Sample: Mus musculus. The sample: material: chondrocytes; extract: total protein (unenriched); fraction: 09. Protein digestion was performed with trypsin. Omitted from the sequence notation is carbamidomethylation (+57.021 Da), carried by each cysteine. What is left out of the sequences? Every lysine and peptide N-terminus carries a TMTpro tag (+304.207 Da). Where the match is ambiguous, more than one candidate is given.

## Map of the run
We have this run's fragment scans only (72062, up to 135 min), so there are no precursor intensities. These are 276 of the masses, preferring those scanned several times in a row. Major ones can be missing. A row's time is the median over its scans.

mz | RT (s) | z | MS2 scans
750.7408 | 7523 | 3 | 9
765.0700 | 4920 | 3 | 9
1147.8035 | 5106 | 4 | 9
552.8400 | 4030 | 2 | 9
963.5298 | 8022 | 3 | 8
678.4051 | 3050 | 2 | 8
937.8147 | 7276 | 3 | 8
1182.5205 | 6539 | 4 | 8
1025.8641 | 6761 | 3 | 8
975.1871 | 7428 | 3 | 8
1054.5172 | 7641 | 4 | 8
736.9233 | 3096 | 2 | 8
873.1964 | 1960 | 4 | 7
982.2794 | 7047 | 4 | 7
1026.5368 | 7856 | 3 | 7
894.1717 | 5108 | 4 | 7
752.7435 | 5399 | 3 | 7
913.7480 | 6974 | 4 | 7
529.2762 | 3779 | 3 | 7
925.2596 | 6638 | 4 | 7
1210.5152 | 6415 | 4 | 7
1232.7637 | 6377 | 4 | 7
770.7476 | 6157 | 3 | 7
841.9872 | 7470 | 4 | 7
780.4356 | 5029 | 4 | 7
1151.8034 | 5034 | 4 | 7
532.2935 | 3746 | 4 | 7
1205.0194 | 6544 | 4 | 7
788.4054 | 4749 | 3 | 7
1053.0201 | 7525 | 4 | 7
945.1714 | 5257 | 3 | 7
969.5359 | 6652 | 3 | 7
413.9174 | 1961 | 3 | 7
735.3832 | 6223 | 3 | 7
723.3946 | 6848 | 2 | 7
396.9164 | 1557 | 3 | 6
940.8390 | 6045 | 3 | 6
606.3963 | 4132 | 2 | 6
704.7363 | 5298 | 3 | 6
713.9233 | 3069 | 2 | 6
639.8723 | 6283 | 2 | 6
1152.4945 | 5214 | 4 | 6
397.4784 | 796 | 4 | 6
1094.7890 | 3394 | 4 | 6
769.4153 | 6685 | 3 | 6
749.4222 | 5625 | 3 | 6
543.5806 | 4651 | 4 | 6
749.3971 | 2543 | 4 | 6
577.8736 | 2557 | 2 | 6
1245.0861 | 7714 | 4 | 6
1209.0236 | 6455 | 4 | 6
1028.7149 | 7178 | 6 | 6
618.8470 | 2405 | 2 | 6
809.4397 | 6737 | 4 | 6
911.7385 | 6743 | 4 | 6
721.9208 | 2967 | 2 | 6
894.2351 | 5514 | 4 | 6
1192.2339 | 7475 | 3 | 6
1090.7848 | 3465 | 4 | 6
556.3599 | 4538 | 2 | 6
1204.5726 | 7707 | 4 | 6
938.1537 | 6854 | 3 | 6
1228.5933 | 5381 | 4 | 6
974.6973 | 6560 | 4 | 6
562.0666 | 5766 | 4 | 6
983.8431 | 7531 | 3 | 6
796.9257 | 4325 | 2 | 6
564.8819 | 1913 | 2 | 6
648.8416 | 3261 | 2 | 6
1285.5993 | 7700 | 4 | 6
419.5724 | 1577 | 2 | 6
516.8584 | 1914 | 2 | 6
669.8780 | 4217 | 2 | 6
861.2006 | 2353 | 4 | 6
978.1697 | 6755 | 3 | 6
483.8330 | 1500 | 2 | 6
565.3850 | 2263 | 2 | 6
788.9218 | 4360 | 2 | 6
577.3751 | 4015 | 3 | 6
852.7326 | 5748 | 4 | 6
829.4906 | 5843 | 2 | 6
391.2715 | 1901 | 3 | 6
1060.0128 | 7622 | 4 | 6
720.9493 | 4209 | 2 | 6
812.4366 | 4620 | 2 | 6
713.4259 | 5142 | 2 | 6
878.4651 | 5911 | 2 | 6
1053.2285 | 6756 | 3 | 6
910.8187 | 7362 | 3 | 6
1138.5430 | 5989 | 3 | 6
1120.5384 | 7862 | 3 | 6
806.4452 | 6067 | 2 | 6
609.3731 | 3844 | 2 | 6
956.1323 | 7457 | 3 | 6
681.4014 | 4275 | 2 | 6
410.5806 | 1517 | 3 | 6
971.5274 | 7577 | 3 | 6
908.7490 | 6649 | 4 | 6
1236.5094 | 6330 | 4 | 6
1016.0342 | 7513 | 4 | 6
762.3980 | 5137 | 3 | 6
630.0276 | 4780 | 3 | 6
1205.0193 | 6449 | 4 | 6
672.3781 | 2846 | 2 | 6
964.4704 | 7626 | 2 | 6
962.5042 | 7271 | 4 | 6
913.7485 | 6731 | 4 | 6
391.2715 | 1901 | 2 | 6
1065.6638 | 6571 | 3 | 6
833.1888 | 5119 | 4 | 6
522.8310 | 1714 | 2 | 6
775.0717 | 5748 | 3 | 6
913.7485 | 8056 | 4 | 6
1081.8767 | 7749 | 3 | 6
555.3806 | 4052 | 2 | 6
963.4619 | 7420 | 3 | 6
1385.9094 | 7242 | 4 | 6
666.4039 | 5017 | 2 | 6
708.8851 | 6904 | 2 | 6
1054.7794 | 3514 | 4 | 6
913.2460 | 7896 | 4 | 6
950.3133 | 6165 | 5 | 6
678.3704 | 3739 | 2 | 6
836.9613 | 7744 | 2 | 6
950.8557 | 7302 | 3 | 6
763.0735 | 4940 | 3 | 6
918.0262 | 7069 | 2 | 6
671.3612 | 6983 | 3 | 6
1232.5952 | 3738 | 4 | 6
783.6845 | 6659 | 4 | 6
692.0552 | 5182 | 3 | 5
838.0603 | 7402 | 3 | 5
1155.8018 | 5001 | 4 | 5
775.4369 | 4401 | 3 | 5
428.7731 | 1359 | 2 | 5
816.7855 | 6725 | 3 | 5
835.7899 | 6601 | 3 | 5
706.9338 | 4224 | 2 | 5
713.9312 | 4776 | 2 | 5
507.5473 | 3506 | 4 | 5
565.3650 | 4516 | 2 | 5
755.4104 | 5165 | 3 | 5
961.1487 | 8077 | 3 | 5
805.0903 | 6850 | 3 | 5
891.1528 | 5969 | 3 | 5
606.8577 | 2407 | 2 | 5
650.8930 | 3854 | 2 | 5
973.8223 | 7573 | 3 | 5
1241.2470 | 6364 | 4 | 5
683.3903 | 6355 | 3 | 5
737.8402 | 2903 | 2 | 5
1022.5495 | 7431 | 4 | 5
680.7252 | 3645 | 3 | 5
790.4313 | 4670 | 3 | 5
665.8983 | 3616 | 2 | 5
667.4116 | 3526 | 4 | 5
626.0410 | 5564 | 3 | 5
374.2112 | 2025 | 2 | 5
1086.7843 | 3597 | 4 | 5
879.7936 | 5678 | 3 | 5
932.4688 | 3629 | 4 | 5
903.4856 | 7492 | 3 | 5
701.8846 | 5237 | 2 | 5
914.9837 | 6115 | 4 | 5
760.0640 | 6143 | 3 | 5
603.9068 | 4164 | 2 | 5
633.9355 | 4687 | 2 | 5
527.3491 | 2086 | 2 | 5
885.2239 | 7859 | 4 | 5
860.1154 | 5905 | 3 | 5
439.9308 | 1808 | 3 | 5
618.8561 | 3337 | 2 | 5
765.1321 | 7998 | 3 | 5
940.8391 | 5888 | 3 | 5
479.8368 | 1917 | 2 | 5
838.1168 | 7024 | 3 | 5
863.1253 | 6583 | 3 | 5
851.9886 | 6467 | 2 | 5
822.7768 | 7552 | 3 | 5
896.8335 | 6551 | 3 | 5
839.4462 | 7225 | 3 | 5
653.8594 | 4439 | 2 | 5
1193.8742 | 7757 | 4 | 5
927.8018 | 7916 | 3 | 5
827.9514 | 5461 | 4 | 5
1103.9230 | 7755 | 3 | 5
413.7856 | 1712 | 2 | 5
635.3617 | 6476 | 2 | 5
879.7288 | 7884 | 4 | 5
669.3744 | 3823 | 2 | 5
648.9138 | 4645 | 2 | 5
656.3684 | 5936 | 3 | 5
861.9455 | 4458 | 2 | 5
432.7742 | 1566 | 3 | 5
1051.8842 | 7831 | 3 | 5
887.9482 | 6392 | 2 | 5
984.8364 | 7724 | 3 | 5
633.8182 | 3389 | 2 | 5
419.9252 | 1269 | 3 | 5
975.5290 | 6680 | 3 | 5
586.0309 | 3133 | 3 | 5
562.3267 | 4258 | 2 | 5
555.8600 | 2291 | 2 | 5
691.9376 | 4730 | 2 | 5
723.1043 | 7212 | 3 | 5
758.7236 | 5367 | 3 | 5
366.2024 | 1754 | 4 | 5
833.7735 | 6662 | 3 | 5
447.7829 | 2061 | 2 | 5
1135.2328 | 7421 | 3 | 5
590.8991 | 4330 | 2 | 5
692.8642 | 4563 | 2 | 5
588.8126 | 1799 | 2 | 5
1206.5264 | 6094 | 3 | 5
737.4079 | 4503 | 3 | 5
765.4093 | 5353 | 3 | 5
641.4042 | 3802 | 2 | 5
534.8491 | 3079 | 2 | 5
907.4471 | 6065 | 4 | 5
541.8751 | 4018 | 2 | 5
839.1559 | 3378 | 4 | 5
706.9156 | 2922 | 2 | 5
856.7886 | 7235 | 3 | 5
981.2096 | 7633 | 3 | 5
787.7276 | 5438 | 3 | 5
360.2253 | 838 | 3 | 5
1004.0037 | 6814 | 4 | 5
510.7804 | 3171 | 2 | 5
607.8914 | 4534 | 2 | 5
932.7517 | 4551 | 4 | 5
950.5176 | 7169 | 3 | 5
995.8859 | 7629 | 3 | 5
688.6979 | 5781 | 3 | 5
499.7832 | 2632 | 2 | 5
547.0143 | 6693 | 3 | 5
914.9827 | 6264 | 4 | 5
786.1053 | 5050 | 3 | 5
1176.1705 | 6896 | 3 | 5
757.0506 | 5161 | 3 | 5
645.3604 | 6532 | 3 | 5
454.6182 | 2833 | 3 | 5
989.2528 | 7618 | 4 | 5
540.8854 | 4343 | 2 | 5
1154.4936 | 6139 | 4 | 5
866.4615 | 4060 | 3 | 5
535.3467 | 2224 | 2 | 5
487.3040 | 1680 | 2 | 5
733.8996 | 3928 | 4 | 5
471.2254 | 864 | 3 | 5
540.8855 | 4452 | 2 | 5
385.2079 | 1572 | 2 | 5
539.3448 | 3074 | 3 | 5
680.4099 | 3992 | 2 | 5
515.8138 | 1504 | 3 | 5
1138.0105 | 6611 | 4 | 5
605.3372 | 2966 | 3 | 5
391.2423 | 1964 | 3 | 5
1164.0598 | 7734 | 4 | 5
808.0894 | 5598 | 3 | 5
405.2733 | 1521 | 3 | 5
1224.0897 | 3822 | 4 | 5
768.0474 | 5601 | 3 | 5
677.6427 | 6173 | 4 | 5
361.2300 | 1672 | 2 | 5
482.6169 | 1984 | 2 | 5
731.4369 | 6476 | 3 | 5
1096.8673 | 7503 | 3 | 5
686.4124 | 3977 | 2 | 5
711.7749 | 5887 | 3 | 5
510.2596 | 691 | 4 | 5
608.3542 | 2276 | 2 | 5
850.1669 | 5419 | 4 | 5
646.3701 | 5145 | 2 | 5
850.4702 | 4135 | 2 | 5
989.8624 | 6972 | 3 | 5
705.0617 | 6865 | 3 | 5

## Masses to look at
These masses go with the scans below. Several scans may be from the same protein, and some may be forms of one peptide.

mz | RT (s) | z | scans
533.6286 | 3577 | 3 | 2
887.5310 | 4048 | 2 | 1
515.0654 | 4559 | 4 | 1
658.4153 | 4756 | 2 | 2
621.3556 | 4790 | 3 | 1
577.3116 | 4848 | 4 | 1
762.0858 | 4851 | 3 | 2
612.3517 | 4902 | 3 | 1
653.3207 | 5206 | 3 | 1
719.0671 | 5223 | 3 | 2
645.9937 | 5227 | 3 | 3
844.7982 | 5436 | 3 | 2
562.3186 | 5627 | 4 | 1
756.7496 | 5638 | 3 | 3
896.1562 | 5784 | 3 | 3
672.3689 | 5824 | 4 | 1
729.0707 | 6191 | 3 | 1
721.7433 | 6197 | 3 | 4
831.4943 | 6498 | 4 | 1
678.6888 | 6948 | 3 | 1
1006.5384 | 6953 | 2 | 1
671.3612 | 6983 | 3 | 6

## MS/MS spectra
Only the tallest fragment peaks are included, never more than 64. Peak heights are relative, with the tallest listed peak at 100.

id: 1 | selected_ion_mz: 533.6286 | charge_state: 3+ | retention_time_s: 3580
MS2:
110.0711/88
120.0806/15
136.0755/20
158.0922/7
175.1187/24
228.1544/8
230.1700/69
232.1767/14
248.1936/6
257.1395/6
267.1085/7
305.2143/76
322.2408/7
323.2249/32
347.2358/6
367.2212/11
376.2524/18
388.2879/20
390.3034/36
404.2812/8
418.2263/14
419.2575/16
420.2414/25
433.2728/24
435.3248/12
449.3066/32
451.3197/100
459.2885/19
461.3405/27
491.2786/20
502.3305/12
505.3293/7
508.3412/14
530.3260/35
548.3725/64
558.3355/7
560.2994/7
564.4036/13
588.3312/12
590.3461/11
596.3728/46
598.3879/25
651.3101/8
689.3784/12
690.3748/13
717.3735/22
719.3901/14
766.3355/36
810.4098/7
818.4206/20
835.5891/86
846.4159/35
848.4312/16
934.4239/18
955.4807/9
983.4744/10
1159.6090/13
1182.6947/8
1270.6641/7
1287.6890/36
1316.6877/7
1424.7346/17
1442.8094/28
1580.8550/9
ID: ADCDVSVPK
Probability correct: 99%
Interpreted peaks: intact tag 305.2143 | b1 376.2524 | y1 451.3197 | b2 491.2786 | y2 548.3725 | b3 651.3101 | b4 766.3355 | b6-H2O 934.4239

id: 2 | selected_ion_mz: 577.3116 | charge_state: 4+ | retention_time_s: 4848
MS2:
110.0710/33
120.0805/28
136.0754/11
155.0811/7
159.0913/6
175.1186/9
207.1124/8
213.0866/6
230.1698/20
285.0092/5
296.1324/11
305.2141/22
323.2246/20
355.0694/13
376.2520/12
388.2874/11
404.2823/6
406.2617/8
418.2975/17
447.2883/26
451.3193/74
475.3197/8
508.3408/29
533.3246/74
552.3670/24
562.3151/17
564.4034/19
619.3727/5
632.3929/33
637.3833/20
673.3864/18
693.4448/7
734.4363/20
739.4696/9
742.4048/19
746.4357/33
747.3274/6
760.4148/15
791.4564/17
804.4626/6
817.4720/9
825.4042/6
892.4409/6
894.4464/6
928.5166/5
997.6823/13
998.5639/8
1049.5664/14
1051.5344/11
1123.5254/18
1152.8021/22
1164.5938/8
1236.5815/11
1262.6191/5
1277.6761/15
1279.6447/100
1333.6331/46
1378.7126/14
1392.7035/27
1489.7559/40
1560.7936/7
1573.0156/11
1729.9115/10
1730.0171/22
ID: LDVNAPDIDVHGPEGK and a sodium ion in place of a proton (+21.982 Da), position not fixed by the fragments
Probability correct: 90%
Interpreted peaks: H immonium 110.0710 | internal-GP 155.0811 | internal-PD 213.0866 | intact tag 305.2141 | b1 418.2975 | y1 451.3193 | y2 508.3408 | b2 533.3246 | y3-H2O 619.3727 | b3 632.3929 | y3 637.3833 | y4 734.4363 | b4 746.4357 | y5 791.4564 | b5 817.4720 | y6 928.5166 | y8 1164.5938 | b9-NH3 1262.6191 | y9 1277.6761 | b9 1279.6447 | b10 1378.7126 | y10 1392.7035 | y11 1489.7559 | y12 1560.7936

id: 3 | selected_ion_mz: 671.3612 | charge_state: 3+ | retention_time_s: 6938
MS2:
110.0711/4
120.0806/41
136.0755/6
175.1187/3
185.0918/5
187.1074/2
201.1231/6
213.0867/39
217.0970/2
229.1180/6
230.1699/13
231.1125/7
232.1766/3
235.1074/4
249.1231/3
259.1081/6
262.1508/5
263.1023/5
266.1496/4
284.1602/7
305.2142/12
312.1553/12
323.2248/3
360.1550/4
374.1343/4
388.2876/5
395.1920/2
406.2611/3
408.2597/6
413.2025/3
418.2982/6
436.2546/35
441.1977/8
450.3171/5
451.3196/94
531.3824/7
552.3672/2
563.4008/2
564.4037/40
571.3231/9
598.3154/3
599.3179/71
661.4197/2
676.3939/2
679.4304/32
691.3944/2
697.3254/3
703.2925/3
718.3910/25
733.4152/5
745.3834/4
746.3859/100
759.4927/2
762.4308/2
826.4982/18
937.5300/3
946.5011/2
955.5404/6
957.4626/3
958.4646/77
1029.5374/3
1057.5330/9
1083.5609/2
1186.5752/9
ID: MYFPDVEFDIK
Probability correct: 99%
Interpreted peaks: F immonium 120.0806 | Y immonium 136.0755 | internal-PD-CO 185.0918 | internal-VE-CO 201.1231 | internal-PD 213.0867 | internal-VE 229.1180 | internal-FD-CO 235.1074 | internal-FD 263.1023 | intact tag 305.2142 | internal-PDV 312.1553 | internal-FPD 360.1550 | a1 408.2597 | b1 436.2546 | internal-PDVE 441.1977 | y1 451.3196 | y2 564.4037 | a2 571.3231 | b2 599.3179 | y3-H2O 661.4197 | y3 679.4304 | internal-PDVEFD 703.2925 | a3 718.3910 | b3 746.3859 | y4 826.4982 | y5-H2O 937.5300 | y5 955.5404 | b5 958.4646 | a6 1029.5374 | b6 1057.5330 | b7 1186.5752

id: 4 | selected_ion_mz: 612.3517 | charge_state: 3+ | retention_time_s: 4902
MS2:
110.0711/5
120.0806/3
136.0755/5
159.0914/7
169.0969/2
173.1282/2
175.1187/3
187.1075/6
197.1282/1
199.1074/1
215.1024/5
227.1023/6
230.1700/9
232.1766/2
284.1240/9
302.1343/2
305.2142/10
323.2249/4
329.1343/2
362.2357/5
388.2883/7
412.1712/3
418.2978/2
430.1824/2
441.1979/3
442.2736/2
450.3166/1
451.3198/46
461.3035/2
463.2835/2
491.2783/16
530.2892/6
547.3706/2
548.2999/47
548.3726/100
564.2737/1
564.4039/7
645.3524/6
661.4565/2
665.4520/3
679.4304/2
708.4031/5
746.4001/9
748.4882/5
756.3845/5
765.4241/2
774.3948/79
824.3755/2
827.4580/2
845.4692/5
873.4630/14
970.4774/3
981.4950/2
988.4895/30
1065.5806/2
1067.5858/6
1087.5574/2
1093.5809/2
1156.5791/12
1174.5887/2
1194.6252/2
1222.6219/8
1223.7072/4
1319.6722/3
ID: GEGPEVDVSLPK
Probability correct: 99%
Interpreted peaks: internal-VS-H2O 169.0969 | internal-VS 187.1075 | internal-PE-CO 199.1074 | internal-VD 215.1024 | internal-PE 227.1023 | internal-EGP 284.1240 | internal-DVS 302.1343 | intact tag 305.2142 | b1 362.2357 | internal-PEVD 441.1979 | y1 451.3198 | a2 463.2835 | b2 491.2783 | b3-H2O 530.2892 | b3 548.2999 | y2 548.3726 | b4 645.3524 | y3 661.4565 | a5 746.4001 | y4 748.4882 | b5-H2O 756.3845 | b5 774.3948 | a6 845.4692 | b6 873.4630 | b7-H2O 970.4774 | b7 988.4895 | b8 1087.5574 | b9-H2O 1156.5791 | b9 1174.5887

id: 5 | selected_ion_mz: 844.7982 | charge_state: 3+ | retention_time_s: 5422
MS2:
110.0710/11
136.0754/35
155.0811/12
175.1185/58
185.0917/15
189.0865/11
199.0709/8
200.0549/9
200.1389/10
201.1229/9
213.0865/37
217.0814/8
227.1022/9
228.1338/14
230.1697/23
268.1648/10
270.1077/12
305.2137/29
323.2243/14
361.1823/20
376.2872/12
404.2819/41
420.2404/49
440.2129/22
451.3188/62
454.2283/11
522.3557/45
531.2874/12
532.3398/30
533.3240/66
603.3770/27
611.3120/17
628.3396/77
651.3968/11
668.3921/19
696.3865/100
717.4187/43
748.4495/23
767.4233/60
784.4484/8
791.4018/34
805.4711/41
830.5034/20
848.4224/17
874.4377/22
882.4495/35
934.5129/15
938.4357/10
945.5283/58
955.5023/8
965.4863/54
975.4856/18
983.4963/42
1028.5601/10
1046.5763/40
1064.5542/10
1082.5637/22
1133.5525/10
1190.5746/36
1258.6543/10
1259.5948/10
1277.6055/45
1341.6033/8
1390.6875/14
ID: VQANLDTPDINIEGPEAK
Probability correct: 99%
Interpreted peaks: intact tag 305.2137 | a1 376.2872 | b1 404.2819 | internal-PDIN 440.2129 | y1 451.3188 | y2 522.3557 | b2 532.3398 | b3 603.3770 | y3 651.3968 | b4 717.4187 | y4 748.4495 | y5 805.4711 | b5 830.5034 | y6 934.5129 | b6 945.5283 | b7-H2O 1028.5601 | b7 1046.5763 | b9 1258.6543

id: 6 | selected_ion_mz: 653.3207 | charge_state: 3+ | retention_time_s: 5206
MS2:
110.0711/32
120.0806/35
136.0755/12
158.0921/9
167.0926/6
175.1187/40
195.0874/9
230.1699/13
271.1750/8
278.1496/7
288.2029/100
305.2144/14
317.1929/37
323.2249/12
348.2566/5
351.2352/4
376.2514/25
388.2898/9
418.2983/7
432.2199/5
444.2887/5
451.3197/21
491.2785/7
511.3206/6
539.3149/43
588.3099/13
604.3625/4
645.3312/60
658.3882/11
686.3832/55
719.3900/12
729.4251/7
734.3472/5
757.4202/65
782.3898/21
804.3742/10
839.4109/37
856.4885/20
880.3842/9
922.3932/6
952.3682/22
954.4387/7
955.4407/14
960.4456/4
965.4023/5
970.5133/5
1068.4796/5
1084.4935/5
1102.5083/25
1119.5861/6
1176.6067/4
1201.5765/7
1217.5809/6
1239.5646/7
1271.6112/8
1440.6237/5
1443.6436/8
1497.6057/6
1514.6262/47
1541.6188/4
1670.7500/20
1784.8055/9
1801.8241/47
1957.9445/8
ID: GEIDASVPEMEADLR, carrying a sodium ion in place of a proton (+21.982 Da) at an undetermined site
Probability correct: 40%
Interpreted peaks: y1-NH3 158.0921 | y1 175.1187 | y2-NH3 271.1750 | y2 288.2029 | intact tag 305.2144 | b2 491.2785 | b3 604.3625 | b4 719.3900 | y6 734.3472 | y8-NH3 965.4023 | y11 1239.5646 | b13 1670.7500 | precursor 1957.9445

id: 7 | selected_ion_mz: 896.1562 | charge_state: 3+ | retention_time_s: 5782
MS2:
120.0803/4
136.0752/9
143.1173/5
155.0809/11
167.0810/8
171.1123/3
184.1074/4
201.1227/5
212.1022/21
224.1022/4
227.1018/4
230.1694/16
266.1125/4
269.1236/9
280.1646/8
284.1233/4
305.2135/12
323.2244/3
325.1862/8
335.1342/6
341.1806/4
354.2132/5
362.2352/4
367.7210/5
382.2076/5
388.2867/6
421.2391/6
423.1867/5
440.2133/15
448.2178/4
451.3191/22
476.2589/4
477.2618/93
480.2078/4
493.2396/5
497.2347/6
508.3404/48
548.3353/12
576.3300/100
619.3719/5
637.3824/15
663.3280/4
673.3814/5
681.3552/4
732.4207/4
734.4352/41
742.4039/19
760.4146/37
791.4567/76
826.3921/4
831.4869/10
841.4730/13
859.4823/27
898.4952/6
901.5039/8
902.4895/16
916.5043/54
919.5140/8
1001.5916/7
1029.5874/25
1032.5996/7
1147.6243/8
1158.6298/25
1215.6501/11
ID: GDVPSVGLEGPNIDLQGPEGK
Probability correct: 99%
Interpreted peaks: internal-GL-CO 143.1173 | internal-GP 155.0809 | internal-GL 171.1123 | internal-PN-CO 184.1074 | internal-PN 212.1022 | internal-PE 227.1018 | internal-EGP-H2O 266.1125 | internal-GPN 269.1236 | internal-EGP 284.1233 | intact tag 305.2135 | internal-PNI 325.1862 | internal-PSVG 341.1806 | b1 362.2352 | y4^2 367.7210 | internal-GPNI 382.2076 | internal-PNID 440.2133 | y1 451.3191 | b2 477.2618 | y2 508.3404 | a3 548.3353 | b3 576.3300 | y3-H2O 619.3719 | y3 637.3824 | b4 673.3814 | internal-PNIDLQ 681.3552 | a5 732.4207 | y4 734.4352 | b5-H2O 742.4039 | b5 760.4146 | y5 791.4567 | a6 831.4869 | b6-H2O 841.4730 | b6 859.4823 | b7-H2O 898.4952 | y6-H2O 901.5039 | y6-NH3 902.4895 | b7 916.5043 | y6 919.5140 | a8 1001.5916 | b8 1029.5874 | y7 1032.5996 | y8 1147.6243 | b9 1158.6298 | b10 1215.6501

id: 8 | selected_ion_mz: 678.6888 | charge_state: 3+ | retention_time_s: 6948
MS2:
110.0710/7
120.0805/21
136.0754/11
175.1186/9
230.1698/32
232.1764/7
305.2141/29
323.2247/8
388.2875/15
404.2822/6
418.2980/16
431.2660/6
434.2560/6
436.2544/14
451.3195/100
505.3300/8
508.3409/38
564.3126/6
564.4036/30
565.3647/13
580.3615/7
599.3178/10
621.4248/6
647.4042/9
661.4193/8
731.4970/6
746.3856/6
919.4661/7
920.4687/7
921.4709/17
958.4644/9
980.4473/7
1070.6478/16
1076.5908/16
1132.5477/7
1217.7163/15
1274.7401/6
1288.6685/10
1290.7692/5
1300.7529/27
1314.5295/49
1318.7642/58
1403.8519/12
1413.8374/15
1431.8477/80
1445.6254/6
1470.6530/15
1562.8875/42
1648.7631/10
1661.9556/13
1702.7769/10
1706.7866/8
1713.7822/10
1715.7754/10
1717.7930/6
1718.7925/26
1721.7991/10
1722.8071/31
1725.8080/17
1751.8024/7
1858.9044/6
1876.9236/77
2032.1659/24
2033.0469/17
Relative to scan 3, the neutral mass is about 21.98 Da heavier. Recurring here: that scan's b1, b2, b3, b5, y1 and y2.
ID: MYFPDVEFDIK, carrying a sodium ion in place of a proton (+21.982 Da) at an undetermined site
Probability correct: 90%
Interpreted peaks: F immonium 120.0805 | Y immonium 136.0754 | intact tag 305.2141 | b1 436.2544 | y1 451.3195 | y2 564.4036 | b2 599.3178 | b3 746.3856 | b5 958.4644 | y6 1076.5908 | y8 1288.6685 | b9 1470.6530

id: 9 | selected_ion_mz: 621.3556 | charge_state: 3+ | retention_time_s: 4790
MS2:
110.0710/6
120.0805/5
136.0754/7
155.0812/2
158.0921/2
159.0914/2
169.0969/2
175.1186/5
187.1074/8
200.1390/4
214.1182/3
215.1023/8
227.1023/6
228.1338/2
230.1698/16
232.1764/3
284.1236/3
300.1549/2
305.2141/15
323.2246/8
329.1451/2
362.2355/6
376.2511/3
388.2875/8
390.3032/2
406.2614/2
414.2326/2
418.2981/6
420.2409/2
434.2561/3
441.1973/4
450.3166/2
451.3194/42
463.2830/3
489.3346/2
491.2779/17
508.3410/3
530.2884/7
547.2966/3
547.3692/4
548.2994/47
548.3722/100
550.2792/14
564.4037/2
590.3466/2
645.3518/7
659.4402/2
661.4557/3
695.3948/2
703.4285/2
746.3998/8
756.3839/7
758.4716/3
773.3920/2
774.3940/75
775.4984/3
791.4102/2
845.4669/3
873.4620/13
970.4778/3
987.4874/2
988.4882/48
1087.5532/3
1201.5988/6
ID: GEGPEVDVNLPK
Probability correct: 99%
Interpreted peaks: internal-GP 155.0812 | internal-VD-CO 187.1074 | internal-NL-CO 200.1390 | internal-VN 214.1182 | internal-VD 215.1023 | internal-PE 227.1023 | internal-NL 228.1338 | internal-EGP 284.1236 | intact tag 305.2141 | internal-DVN 329.1451 | b1 362.2355 | internal-PEVD 441.1973 | y1 451.3194 | a2 463.2830 | b2 491.2779 | b3-H2O 530.2884 | b3 548.2994 | y2 548.3722 | b4 645.3518 | y3 661.4557 | a5 746.3998 | b5-H2O 756.3839 | y4-NH3 758.4716 | b5 774.3940 | y4 775.4984 | a6 845.4669 | b6 873.4620 | b7-H2O 970.4778 | b7 988.4882 | b8 1087.5532 | b9 1201.5988

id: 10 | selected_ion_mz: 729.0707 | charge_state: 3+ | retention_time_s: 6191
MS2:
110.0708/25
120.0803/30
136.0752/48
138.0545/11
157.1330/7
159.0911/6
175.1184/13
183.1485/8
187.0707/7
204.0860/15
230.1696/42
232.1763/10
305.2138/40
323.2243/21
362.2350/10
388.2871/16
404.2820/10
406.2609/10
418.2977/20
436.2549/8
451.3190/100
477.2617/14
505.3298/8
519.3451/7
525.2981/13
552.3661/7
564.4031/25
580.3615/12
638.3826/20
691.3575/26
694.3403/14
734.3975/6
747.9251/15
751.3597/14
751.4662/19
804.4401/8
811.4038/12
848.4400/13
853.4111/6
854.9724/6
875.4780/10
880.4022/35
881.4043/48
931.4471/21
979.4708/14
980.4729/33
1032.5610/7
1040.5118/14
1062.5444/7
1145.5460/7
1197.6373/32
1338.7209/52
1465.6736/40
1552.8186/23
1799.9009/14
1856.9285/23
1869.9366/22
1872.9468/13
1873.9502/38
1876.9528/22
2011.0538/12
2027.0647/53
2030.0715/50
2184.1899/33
ID: GDVDLALPNVEGDLK plus a sodium ion in place of a proton (+21.982 Da), site not determined
Probability correct: 90%
Interpreted peaks: intact tag 305.2138 | b1 362.2350 | y1 451.3190 | b2 477.2617 | y2 564.4031 | b4 691.3575 | y11^2 747.9251 | b5 804.4401 | y13^2 854.9724 | b6 875.4780 | y8 1197.6373

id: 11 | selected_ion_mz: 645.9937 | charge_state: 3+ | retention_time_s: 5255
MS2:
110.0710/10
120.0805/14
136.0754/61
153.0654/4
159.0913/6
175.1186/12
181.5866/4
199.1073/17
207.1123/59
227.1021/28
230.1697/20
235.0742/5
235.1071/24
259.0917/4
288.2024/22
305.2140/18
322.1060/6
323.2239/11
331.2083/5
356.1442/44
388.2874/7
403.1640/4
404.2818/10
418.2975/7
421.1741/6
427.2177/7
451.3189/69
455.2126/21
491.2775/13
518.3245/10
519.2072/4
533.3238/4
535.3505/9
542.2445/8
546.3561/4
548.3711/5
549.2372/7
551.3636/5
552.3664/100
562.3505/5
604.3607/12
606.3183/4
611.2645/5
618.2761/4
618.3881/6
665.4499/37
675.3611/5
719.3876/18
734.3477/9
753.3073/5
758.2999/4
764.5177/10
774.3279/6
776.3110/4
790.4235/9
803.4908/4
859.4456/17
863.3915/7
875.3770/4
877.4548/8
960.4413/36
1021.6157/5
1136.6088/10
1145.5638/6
ID: GEIDASVPEMEADLR
Probability correct: 99%
Interpreted peaks: y1 175.1186 | y2 288.2024 | intact tag 305.2140 | b2 491.2775 | b3 604.3607 | b4 719.3876 | y6 734.3477 | b5 790.4235 | b6-H2O 859.4456 | y7 863.3915 | b6 877.4548 | y8 960.4413

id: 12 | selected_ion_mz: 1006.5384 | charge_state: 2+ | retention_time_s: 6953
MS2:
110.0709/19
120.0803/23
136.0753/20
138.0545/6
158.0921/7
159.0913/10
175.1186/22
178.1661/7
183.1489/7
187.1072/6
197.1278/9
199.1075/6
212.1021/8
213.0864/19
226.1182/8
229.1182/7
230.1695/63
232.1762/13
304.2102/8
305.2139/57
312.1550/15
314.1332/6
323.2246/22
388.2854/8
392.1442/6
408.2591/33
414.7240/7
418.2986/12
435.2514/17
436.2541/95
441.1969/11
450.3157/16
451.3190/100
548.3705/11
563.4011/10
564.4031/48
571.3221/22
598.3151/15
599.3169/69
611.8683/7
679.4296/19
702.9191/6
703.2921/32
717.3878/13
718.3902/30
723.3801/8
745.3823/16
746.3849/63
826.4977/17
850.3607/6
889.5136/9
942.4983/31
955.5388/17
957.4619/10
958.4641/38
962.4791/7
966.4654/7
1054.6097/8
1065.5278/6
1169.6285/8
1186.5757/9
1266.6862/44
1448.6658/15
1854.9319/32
Same neutral mass as scan 3, in a different charge state and at about the same time. Recurring here: that scan's b3, b5, b7, y1, y2, y3, y4 and y5.
ID: MYFPDVEFDIK
Probability correct: 99%
Interpreted peaks: F immonium 120.0803 | Y immonium 136.0753 | internal-PD 213.0864 | internal-VE 229.1182 | intact tag 305.2139 | internal-PDV 312.1550 | internal-EFD 392.1442 | a1 408.2591 | b1 436.2541 | internal-PDVE 441.1969 | y1 451.3190 | y2 564.4031 | a2 571.3221 | b2 599.3169 | y3 679.4296 | internal-PDVEFD 703.2921 | a3 718.3902 | b3 746.3849 | y4 826.4977 | y5 955.5388 | b5 958.4641 | y6 1054.6097 | y7 1169.6285 | b7 1186.5757 | y8 1266.6862 | b9 1448.6658

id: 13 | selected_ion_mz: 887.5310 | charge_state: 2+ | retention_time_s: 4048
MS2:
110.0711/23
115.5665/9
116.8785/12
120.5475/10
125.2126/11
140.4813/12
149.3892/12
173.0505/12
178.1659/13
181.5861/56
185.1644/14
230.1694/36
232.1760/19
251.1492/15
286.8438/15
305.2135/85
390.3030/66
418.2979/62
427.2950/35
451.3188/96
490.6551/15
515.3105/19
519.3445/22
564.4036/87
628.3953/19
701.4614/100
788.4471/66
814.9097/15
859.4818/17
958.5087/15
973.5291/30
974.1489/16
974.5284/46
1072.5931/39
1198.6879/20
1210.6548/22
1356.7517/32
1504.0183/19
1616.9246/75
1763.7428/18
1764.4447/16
ID: ITGPDANVHLK with an M+1 precursor
Probability correct: 99%
Interpreted peaks: H immonium 110.0711 | internal-HL 251.1492 | intact tag 305.2135 | a1 390.3030 | b1 418.2979 | y1 451.3188 | b2 519.3445 | y2 564.4036 | y3 701.4614 | b5 788.4471 | b6 859.4818 | b7 973.5291 | b7 iso1 974.5284 | b8 1072.5931

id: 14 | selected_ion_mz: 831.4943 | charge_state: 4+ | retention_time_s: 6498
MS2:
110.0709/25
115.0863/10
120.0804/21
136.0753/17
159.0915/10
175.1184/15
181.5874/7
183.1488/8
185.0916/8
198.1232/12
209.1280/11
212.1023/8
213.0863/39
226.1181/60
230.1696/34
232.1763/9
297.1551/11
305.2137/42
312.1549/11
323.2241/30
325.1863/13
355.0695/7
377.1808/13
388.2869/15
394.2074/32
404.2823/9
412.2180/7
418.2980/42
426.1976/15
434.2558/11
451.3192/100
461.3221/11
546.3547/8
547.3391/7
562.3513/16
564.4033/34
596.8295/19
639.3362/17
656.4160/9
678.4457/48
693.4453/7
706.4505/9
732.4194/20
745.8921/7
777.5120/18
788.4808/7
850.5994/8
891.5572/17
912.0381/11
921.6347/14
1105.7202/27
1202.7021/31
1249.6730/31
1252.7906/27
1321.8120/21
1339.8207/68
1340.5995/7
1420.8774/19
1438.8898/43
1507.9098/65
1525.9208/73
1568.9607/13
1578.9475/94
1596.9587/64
ID: IKAPSFSVSAPQVSIPDVNVNLK
Probability correct: 99%
Interpreted peaks: F immonium 120.0804 | internal-PS 185.0916 | internal-PQ-CO 198.1232 | internal-PD 213.0863 | internal-PQ 226.1181 | internal-APQ 297.1551 | intact tag 305.2137 | internal-PDV 312.1549 | internal-PQV 325.1863 | internal-PQVS 412.2180 | b1 418.2980 | internal-PDVN 426.1976 | y1 451.3192 | b3^2 461.3221 | y2 564.4033 | y3 678.4457 | y4 777.5120 | b2 850.5994 | y5 891.5572 | b3 921.6347 | b5 1105.7202 | y8 1202.7021 | b6 1252.7906 | b7-H2O 1321.8120 | b7 1339.8207 | b8-H2O 1420.8774 | b8 1438.8898 | b9-H2O 1507.9098 | b9 1525.9208 | a10 1568.9607 | b10-H2O 1578.9475 | b10 1596.9587

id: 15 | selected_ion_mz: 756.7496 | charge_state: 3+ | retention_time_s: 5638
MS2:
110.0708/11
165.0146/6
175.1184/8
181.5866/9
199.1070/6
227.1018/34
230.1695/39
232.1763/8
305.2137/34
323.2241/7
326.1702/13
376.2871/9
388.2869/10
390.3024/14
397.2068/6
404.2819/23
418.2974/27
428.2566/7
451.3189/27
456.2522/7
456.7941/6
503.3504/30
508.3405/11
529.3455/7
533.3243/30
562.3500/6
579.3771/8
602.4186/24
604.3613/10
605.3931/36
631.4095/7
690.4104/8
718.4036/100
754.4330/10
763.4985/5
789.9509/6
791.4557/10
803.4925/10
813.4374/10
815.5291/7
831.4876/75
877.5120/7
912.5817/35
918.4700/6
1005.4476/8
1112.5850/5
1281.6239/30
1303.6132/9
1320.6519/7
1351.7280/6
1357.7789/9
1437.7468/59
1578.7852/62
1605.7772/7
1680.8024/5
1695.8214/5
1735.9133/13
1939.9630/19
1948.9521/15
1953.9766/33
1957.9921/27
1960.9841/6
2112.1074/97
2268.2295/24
ID: LDANIPEVAVEGPEGK with a sodium ion in place of a proton (+21.982 Da); the site is not settled
Probability correct: 85%
Alternatives: LDANIPEVAVEGEPGK with a sodium ion in place of a proton (+21.982 Da) (unlocalised) - 5%
Interpreted peaks (top candidate): intact tag 305.2137 | internal-PEV 326.1702 | a1 390.3024 | internal-PEVA 397.2068 | b1 418.2974 | y1 451.3189 | y2 508.3405 | b2 533.3243 | b3 604.3613 | a4 690.4104 | b4 718.4036 | y5 791.4557 | a5 803.4925 | b5 831.4876 | y8 1112.5850 | y11 1437.7468 | y14 1735.9133 | precursor 2268.2295

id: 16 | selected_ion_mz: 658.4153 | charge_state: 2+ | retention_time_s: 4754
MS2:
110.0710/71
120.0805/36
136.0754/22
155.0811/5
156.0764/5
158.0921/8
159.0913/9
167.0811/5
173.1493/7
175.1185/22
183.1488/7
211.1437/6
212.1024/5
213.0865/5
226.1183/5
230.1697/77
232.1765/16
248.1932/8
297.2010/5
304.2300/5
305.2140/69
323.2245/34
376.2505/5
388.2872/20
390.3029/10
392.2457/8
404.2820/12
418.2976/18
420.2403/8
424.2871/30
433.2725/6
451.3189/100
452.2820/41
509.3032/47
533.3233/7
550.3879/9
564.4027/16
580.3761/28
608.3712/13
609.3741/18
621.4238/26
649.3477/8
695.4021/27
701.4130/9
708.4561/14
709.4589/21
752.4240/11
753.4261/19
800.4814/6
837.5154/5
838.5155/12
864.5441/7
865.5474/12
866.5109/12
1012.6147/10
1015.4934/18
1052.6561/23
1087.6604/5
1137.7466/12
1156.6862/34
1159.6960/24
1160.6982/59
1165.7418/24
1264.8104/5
ID: FGVSGIK
Probability correct: 99%
Interpreted peaks: F immonium 120.0805 | intact tag 305.2140 | a1 424.2871 | y1 451.3189 | b1 452.2820 | b2 509.3032 | y2 564.4027 | a3 580.3761 | b3 608.3712 | y3 621.4238 | b4 695.4021 | y4 708.4561 | b5 752.4240 | y6 864.5441

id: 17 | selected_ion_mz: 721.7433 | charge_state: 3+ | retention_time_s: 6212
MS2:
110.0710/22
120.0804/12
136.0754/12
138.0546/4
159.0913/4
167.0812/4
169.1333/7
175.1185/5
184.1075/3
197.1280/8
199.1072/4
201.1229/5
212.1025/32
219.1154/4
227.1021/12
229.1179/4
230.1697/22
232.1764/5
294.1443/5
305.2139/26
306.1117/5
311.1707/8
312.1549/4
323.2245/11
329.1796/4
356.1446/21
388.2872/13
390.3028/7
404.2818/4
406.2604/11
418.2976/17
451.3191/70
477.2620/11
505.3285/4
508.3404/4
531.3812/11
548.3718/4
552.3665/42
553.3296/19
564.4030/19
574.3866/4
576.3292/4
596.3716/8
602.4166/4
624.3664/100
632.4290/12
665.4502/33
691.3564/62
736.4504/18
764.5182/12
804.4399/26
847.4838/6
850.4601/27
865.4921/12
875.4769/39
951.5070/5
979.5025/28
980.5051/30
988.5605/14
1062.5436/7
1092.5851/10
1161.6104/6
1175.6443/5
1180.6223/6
Compared with scan 10, the neutral mass is about 21.98 Da lighter. Recurring here: scan 10's b2, b4, b5, b6, y1 and y2.
ID: GDVDLALPNVEGDLK
Probability correct: 99%
Interpreted peaks: intact tag 305.2139 | internal-PNV 311.1707 | y1 451.3191 | b2 477.2620 | y2 564.4030 | b3 576.3292 | b4 691.3564 | y4 736.4504 | b5 804.4399 | y5-H2O 847.4838 | y5 865.4921 | b6 875.4769 | b7 988.5605

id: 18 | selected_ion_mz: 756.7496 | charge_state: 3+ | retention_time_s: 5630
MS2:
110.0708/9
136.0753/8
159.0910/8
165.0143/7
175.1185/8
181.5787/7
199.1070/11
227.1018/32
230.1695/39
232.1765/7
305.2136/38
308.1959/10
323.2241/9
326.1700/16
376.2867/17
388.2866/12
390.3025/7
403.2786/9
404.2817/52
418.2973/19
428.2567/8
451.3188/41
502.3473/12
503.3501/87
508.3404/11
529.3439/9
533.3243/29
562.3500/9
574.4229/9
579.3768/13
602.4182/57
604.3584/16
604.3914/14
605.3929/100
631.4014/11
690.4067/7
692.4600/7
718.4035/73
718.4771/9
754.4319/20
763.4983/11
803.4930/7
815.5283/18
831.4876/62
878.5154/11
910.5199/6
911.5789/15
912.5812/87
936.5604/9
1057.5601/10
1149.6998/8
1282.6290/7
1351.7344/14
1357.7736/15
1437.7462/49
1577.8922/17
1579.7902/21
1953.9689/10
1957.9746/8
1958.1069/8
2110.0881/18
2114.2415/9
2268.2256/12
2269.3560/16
ID: LDANIPEVAVEGPEGK with a sodium ion in place of a proton (+21.982 Da) (unlocalised)
Probability correct: 40%
Interpreted peaks: intact tag 305.2136 | internal-PEV 326.1700 | a1 390.3025 | b1 418.2973 | y1 451.3188 | y2 508.3404 | b2 533.3243 | b3 604.3584 | a4 690.4067 | b4 718.4035 | a5 803.4930 | b5 831.4876 | y11 1437.7462 | precursor 2268.2256

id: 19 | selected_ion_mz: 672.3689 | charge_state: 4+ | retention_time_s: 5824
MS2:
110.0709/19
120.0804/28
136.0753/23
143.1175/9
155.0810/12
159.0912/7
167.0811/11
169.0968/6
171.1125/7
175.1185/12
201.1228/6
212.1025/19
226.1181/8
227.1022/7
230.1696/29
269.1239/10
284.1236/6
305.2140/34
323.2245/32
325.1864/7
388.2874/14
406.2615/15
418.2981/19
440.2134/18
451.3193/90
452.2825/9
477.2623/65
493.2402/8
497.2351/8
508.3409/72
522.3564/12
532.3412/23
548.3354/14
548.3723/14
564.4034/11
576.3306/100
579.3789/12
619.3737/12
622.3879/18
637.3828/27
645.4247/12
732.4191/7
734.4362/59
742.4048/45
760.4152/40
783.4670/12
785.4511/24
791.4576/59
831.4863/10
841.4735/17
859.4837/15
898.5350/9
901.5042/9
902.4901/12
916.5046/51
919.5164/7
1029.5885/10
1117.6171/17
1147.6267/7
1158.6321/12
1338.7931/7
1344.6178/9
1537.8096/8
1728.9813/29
Same neutral mass as scan 7, in a different charge state. The peaks in common include scan 7's b9, y1, y2, y3, y4, y5, y6 and y8.
ID: GDVPSVGLEGPNIDLQGPEGK
Probability correct: 99%
Interpreted peaks: internal-GL-CO 143.1175 | internal-GP 155.0810 | internal-GL 171.1125 | internal-PN 212.1025 | internal-PE 227.1022 | internal-GPN 269.1239 | internal-EGP 284.1236 | intact tag 305.2140 | internal-PNI 325.1864 | internal-PNID 440.2134 | y1 451.3193 | b2 477.2623 | y2 508.3409 | a3 548.3354 | b3 576.3306 | y3-H2O 619.3737 | y3 637.3828 | a5 732.4191 | y4 734.4362 | b5-H2O 742.4048 | b5 760.4152 | y5 791.4576 | a6 831.4863 | b6-H2O 841.4735 | b6 859.4837 | y6-H2O 901.5042 | y6-NH3 902.4901 | b7 916.5046 | y6 919.5164 | b8 1029.5885 | y8 1147.6267 | b9 1158.6321

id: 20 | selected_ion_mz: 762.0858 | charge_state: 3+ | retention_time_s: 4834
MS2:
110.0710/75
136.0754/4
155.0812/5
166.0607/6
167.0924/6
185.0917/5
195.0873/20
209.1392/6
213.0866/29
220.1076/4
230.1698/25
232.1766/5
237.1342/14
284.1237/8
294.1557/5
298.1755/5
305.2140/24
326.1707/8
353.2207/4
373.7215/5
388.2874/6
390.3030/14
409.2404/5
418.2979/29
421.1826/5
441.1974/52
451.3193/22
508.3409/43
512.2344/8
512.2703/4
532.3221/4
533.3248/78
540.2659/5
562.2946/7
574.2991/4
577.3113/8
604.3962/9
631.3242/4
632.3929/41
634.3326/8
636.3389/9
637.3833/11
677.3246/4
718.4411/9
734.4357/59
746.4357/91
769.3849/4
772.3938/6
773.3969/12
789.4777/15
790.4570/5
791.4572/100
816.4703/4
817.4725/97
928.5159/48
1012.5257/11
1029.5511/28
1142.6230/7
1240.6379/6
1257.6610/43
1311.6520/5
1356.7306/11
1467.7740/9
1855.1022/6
Against scan 2, this peptide measures about 21.98 Da lighter. Shared peaks include scan 2's b4, b5, y1, y2, y3, y4, y5 and y6. Moved by the same mass: scan 2's b9 to 1257.6610, b10 to 1356.7306, y11 to 1467.7740.
ID: LDVNAPDIDVHGPEGK
Probability correct: 99%
Interpreted peaks: H immonium 110.0710 | internal-GP 155.0812 | internal-HG-CO 167.0924 | internal-PD-CO 185.0917 | internal-HG 195.0873 | internal-VH-CO 209.1392 | internal-PD 213.0866 | internal-VH 237.1342 | internal-APD 284.1237 | internal-VHG 294.1557 | intact tag 305.2140 | internal-PDI 326.1707 | a1 390.3030 | b1 418.2979 | internal-HGPE 421.1826 | internal-PDID 441.1974 | y1 451.3193 | y2 508.3409 | b2 533.3248 | internal-PDIDV 540.2659 | a3 604.3962 | b3 632.3929 | y3 637.3833 | internal-PDIDVH 677.3246 | a4 718.4411 | y4 734.4357 | b4 746.4357 | a5 789.4777 | y5 791.4572 | b5 817.4725 | y6 928.5159 | b7-NH3 1012.5257 | b7 1029.5511 | precursor^2 1142.6230 | b9-NH3 1240.6379 | b9 1257.6610 | b10 1356.7306 | y11 1467.7740

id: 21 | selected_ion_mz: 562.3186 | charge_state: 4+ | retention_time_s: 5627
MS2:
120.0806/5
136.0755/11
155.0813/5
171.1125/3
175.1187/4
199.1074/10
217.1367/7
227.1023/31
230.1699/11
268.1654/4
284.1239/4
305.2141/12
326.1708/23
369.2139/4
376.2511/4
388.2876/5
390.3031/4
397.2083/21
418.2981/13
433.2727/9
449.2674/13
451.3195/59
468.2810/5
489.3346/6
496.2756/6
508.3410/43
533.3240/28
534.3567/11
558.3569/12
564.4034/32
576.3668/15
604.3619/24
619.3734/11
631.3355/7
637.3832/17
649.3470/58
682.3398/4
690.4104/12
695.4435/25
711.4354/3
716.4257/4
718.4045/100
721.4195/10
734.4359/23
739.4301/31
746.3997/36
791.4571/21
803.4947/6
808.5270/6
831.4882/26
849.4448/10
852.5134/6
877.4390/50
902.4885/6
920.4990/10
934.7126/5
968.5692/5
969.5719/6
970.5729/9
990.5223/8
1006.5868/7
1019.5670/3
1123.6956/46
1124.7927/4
Against scan 15, this peptide measures about 21.98 Da lighter. The peaks in common include scan 15's b1, b2, b3, b4, b5, y1, y2 and y5.
ID: LDANIPEVAVEGPEGK
Probability correct: 99%
Interpreted peaks: internal-GP 155.0813 | internal-VA 171.1125 | internal-PE-CO 199.1074 | internal-PE 227.1023 | internal-EGP 284.1239 | intact tag 305.2141 | internal-PEV 326.1708 | a1 390.3031 | internal-PEVA 397.2083 | b1 418.2981 | y1 451.3195 | internal-PEVAV 496.2756 | y2 508.3410 | b2 533.3240 | a3 576.3668 | b3 604.3619 | y3-H2O 619.3734 | y3 637.3832 | a4 690.4104 | y4-H2O 716.4257 | b4 718.4045 | y4 734.4359 | y5 791.4571 | a5 803.4947 | b5 831.4882 | y6-H2O 902.4885 | y6 920.4990 | y7 1019.5670

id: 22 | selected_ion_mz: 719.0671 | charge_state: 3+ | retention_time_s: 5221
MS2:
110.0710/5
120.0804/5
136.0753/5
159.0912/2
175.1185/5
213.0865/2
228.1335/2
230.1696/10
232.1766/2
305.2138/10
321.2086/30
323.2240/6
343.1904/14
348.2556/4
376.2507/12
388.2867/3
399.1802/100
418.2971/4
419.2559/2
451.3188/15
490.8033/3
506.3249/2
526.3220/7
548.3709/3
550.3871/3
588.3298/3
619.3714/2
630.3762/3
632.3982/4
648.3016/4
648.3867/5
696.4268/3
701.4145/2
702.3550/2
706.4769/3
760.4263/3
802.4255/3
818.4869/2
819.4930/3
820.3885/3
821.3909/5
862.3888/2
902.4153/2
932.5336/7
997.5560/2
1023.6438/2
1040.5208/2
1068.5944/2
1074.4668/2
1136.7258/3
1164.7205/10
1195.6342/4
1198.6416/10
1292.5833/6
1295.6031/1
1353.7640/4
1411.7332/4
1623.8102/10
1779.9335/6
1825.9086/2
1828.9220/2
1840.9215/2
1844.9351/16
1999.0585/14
ID: APDVDVSVAGPDAALK + a sodium ion in place of a proton (+21.982 Da) (site open)
Probability correct: 40%
Interpreted peaks: intact tag 305.2138 | a1 348.2556 | b1 376.2507 | y1 451.3188 | b3 588.3298 | y4 706.4769 | b5 802.4255 | y7 997.5560 | y8 1068.5944 | y11 1353.7640 | y15 1779.9335

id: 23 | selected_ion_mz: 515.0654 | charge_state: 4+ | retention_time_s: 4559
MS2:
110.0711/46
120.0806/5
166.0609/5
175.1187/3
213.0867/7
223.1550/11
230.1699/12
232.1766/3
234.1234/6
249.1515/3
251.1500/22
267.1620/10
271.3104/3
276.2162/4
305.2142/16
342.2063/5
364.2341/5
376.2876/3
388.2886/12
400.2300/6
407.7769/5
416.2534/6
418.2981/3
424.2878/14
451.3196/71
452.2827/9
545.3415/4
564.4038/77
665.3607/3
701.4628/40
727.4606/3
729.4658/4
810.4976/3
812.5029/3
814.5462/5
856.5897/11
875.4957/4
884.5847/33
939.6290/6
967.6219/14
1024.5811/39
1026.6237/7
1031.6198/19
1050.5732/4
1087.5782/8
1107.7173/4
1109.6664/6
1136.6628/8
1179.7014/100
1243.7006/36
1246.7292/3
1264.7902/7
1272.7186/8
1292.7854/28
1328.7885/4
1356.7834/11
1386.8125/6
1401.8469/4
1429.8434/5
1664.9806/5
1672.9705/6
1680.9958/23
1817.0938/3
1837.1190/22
ID: FKM(+15.99)PDLHLK
Probability correct: 99%
Interpreted peaks: H immonium 110.0711 | F immonium 120.0806 | internal-PD 213.0867 | internal-LH-CO 223.1550 | internal-LH 251.1500 | intact tag 305.2142 | internal-LHL 364.2341 | y4^2 407.7769 | a1 424.2878 | y1 451.3196 | b1 452.2827 | y2 564.4038 | y3 701.4628 | y4 814.5462 | a2 856.5897 | b2 884.5847 | b3-CH4SO 967.6219 | y6 1026.6237 | b3 1031.6198 | y7-CH4SO 1109.6664 | b5-CH4SO 1179.7014 | b5 1243.7006 | b6-CH4SO 1292.7854 | a6 1328.7885 | b6 1356.7834 | b7-CH4SO 1429.8434

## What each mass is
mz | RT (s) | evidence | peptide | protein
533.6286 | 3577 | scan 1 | ADCDVSVPK | Ahnak
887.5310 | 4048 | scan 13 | ITGPDANVHLK with an M+1 precursor | Ahnak
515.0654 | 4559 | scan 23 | FKM(+15.99)PDLHLK | Ahnak
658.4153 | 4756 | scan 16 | FGVSGIK | Ahnak
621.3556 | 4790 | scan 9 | GEGPEVDVNLPK | Ahnak
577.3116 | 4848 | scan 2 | LDVNAPDIDVHGPEGK with a sodium ion in place of a proton (+21.982 Da) (unlocalised) | Ahnak
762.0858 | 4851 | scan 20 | LDVNAPDIDVHGPEGK | Ahnak
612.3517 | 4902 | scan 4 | GEGPEVDVSLPK | Ahnak
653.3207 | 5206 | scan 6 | GEIDASVPEMEADLR + a sodium ion in place of a proton (+21.982 Da) (site open) (only a guess) | Ahnak, if the peptide is right
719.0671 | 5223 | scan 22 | APDVDVSVAGPDAALK with a sodium ion in place of a proton (+21.982 Da) (unlocalised) (only a guess) | Ahnak, if the peptide is right
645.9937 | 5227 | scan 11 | GEIDASVPEMEADLR | Ahnak
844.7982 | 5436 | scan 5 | VQANLDTPDINIEGPEAK | Ahnak
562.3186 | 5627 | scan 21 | LDANIPEVAVEGPEGK | Ahnak
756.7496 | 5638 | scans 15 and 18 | LDANIPEVAVEGPEGK with a sodium ion in place of a proton (+21.982 Da); the site is not settled | Ahnak
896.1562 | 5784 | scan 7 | GDVPSVGLEGPNIDLQGPEGK | Ahnak
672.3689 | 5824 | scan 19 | GDVPSVGLEGPNIDLQGPEGK | Ahnak
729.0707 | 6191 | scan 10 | GDVDLALPNVEGDLK with a sodium ion in place of a proton (+21.982 Da); the site is not settled | Ahnak
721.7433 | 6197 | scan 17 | GDVDLALPNVEGDLK | Ahnak
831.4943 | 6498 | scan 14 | IKAPSFSVSAPQVSIPDVNVNLK | Ahnak
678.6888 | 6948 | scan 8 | MYFPDVEFDIK plus a sodium ion in place of a proton (+21.982 Da), site not determined | Ahnak
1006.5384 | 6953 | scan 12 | MYFPDVEFDIK | Ahnak
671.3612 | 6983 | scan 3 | MYFPDVEFDIK | Ahnak

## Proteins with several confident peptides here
- Scans 1, 2, 3, 4, 5, 7, 8, 9, 10, 11, 12, 13, 14, 15, 16, 17, 19, 20, 21 and 23: 14 peptides of AHNAK nucleoprotein (Ahnak, E9Q616). These scans cover residues 1588-1596, 1909-1923, 2337-2352, 2893-2904, 2988-3003, 3210-3216, 3345-3356, 4023-4031, 4253-4267, 4694-4704, 4868-4878, 4944-4984 and 4990-5010 of its 5656 residues. Scans 6, 18 and 22 may belong here too.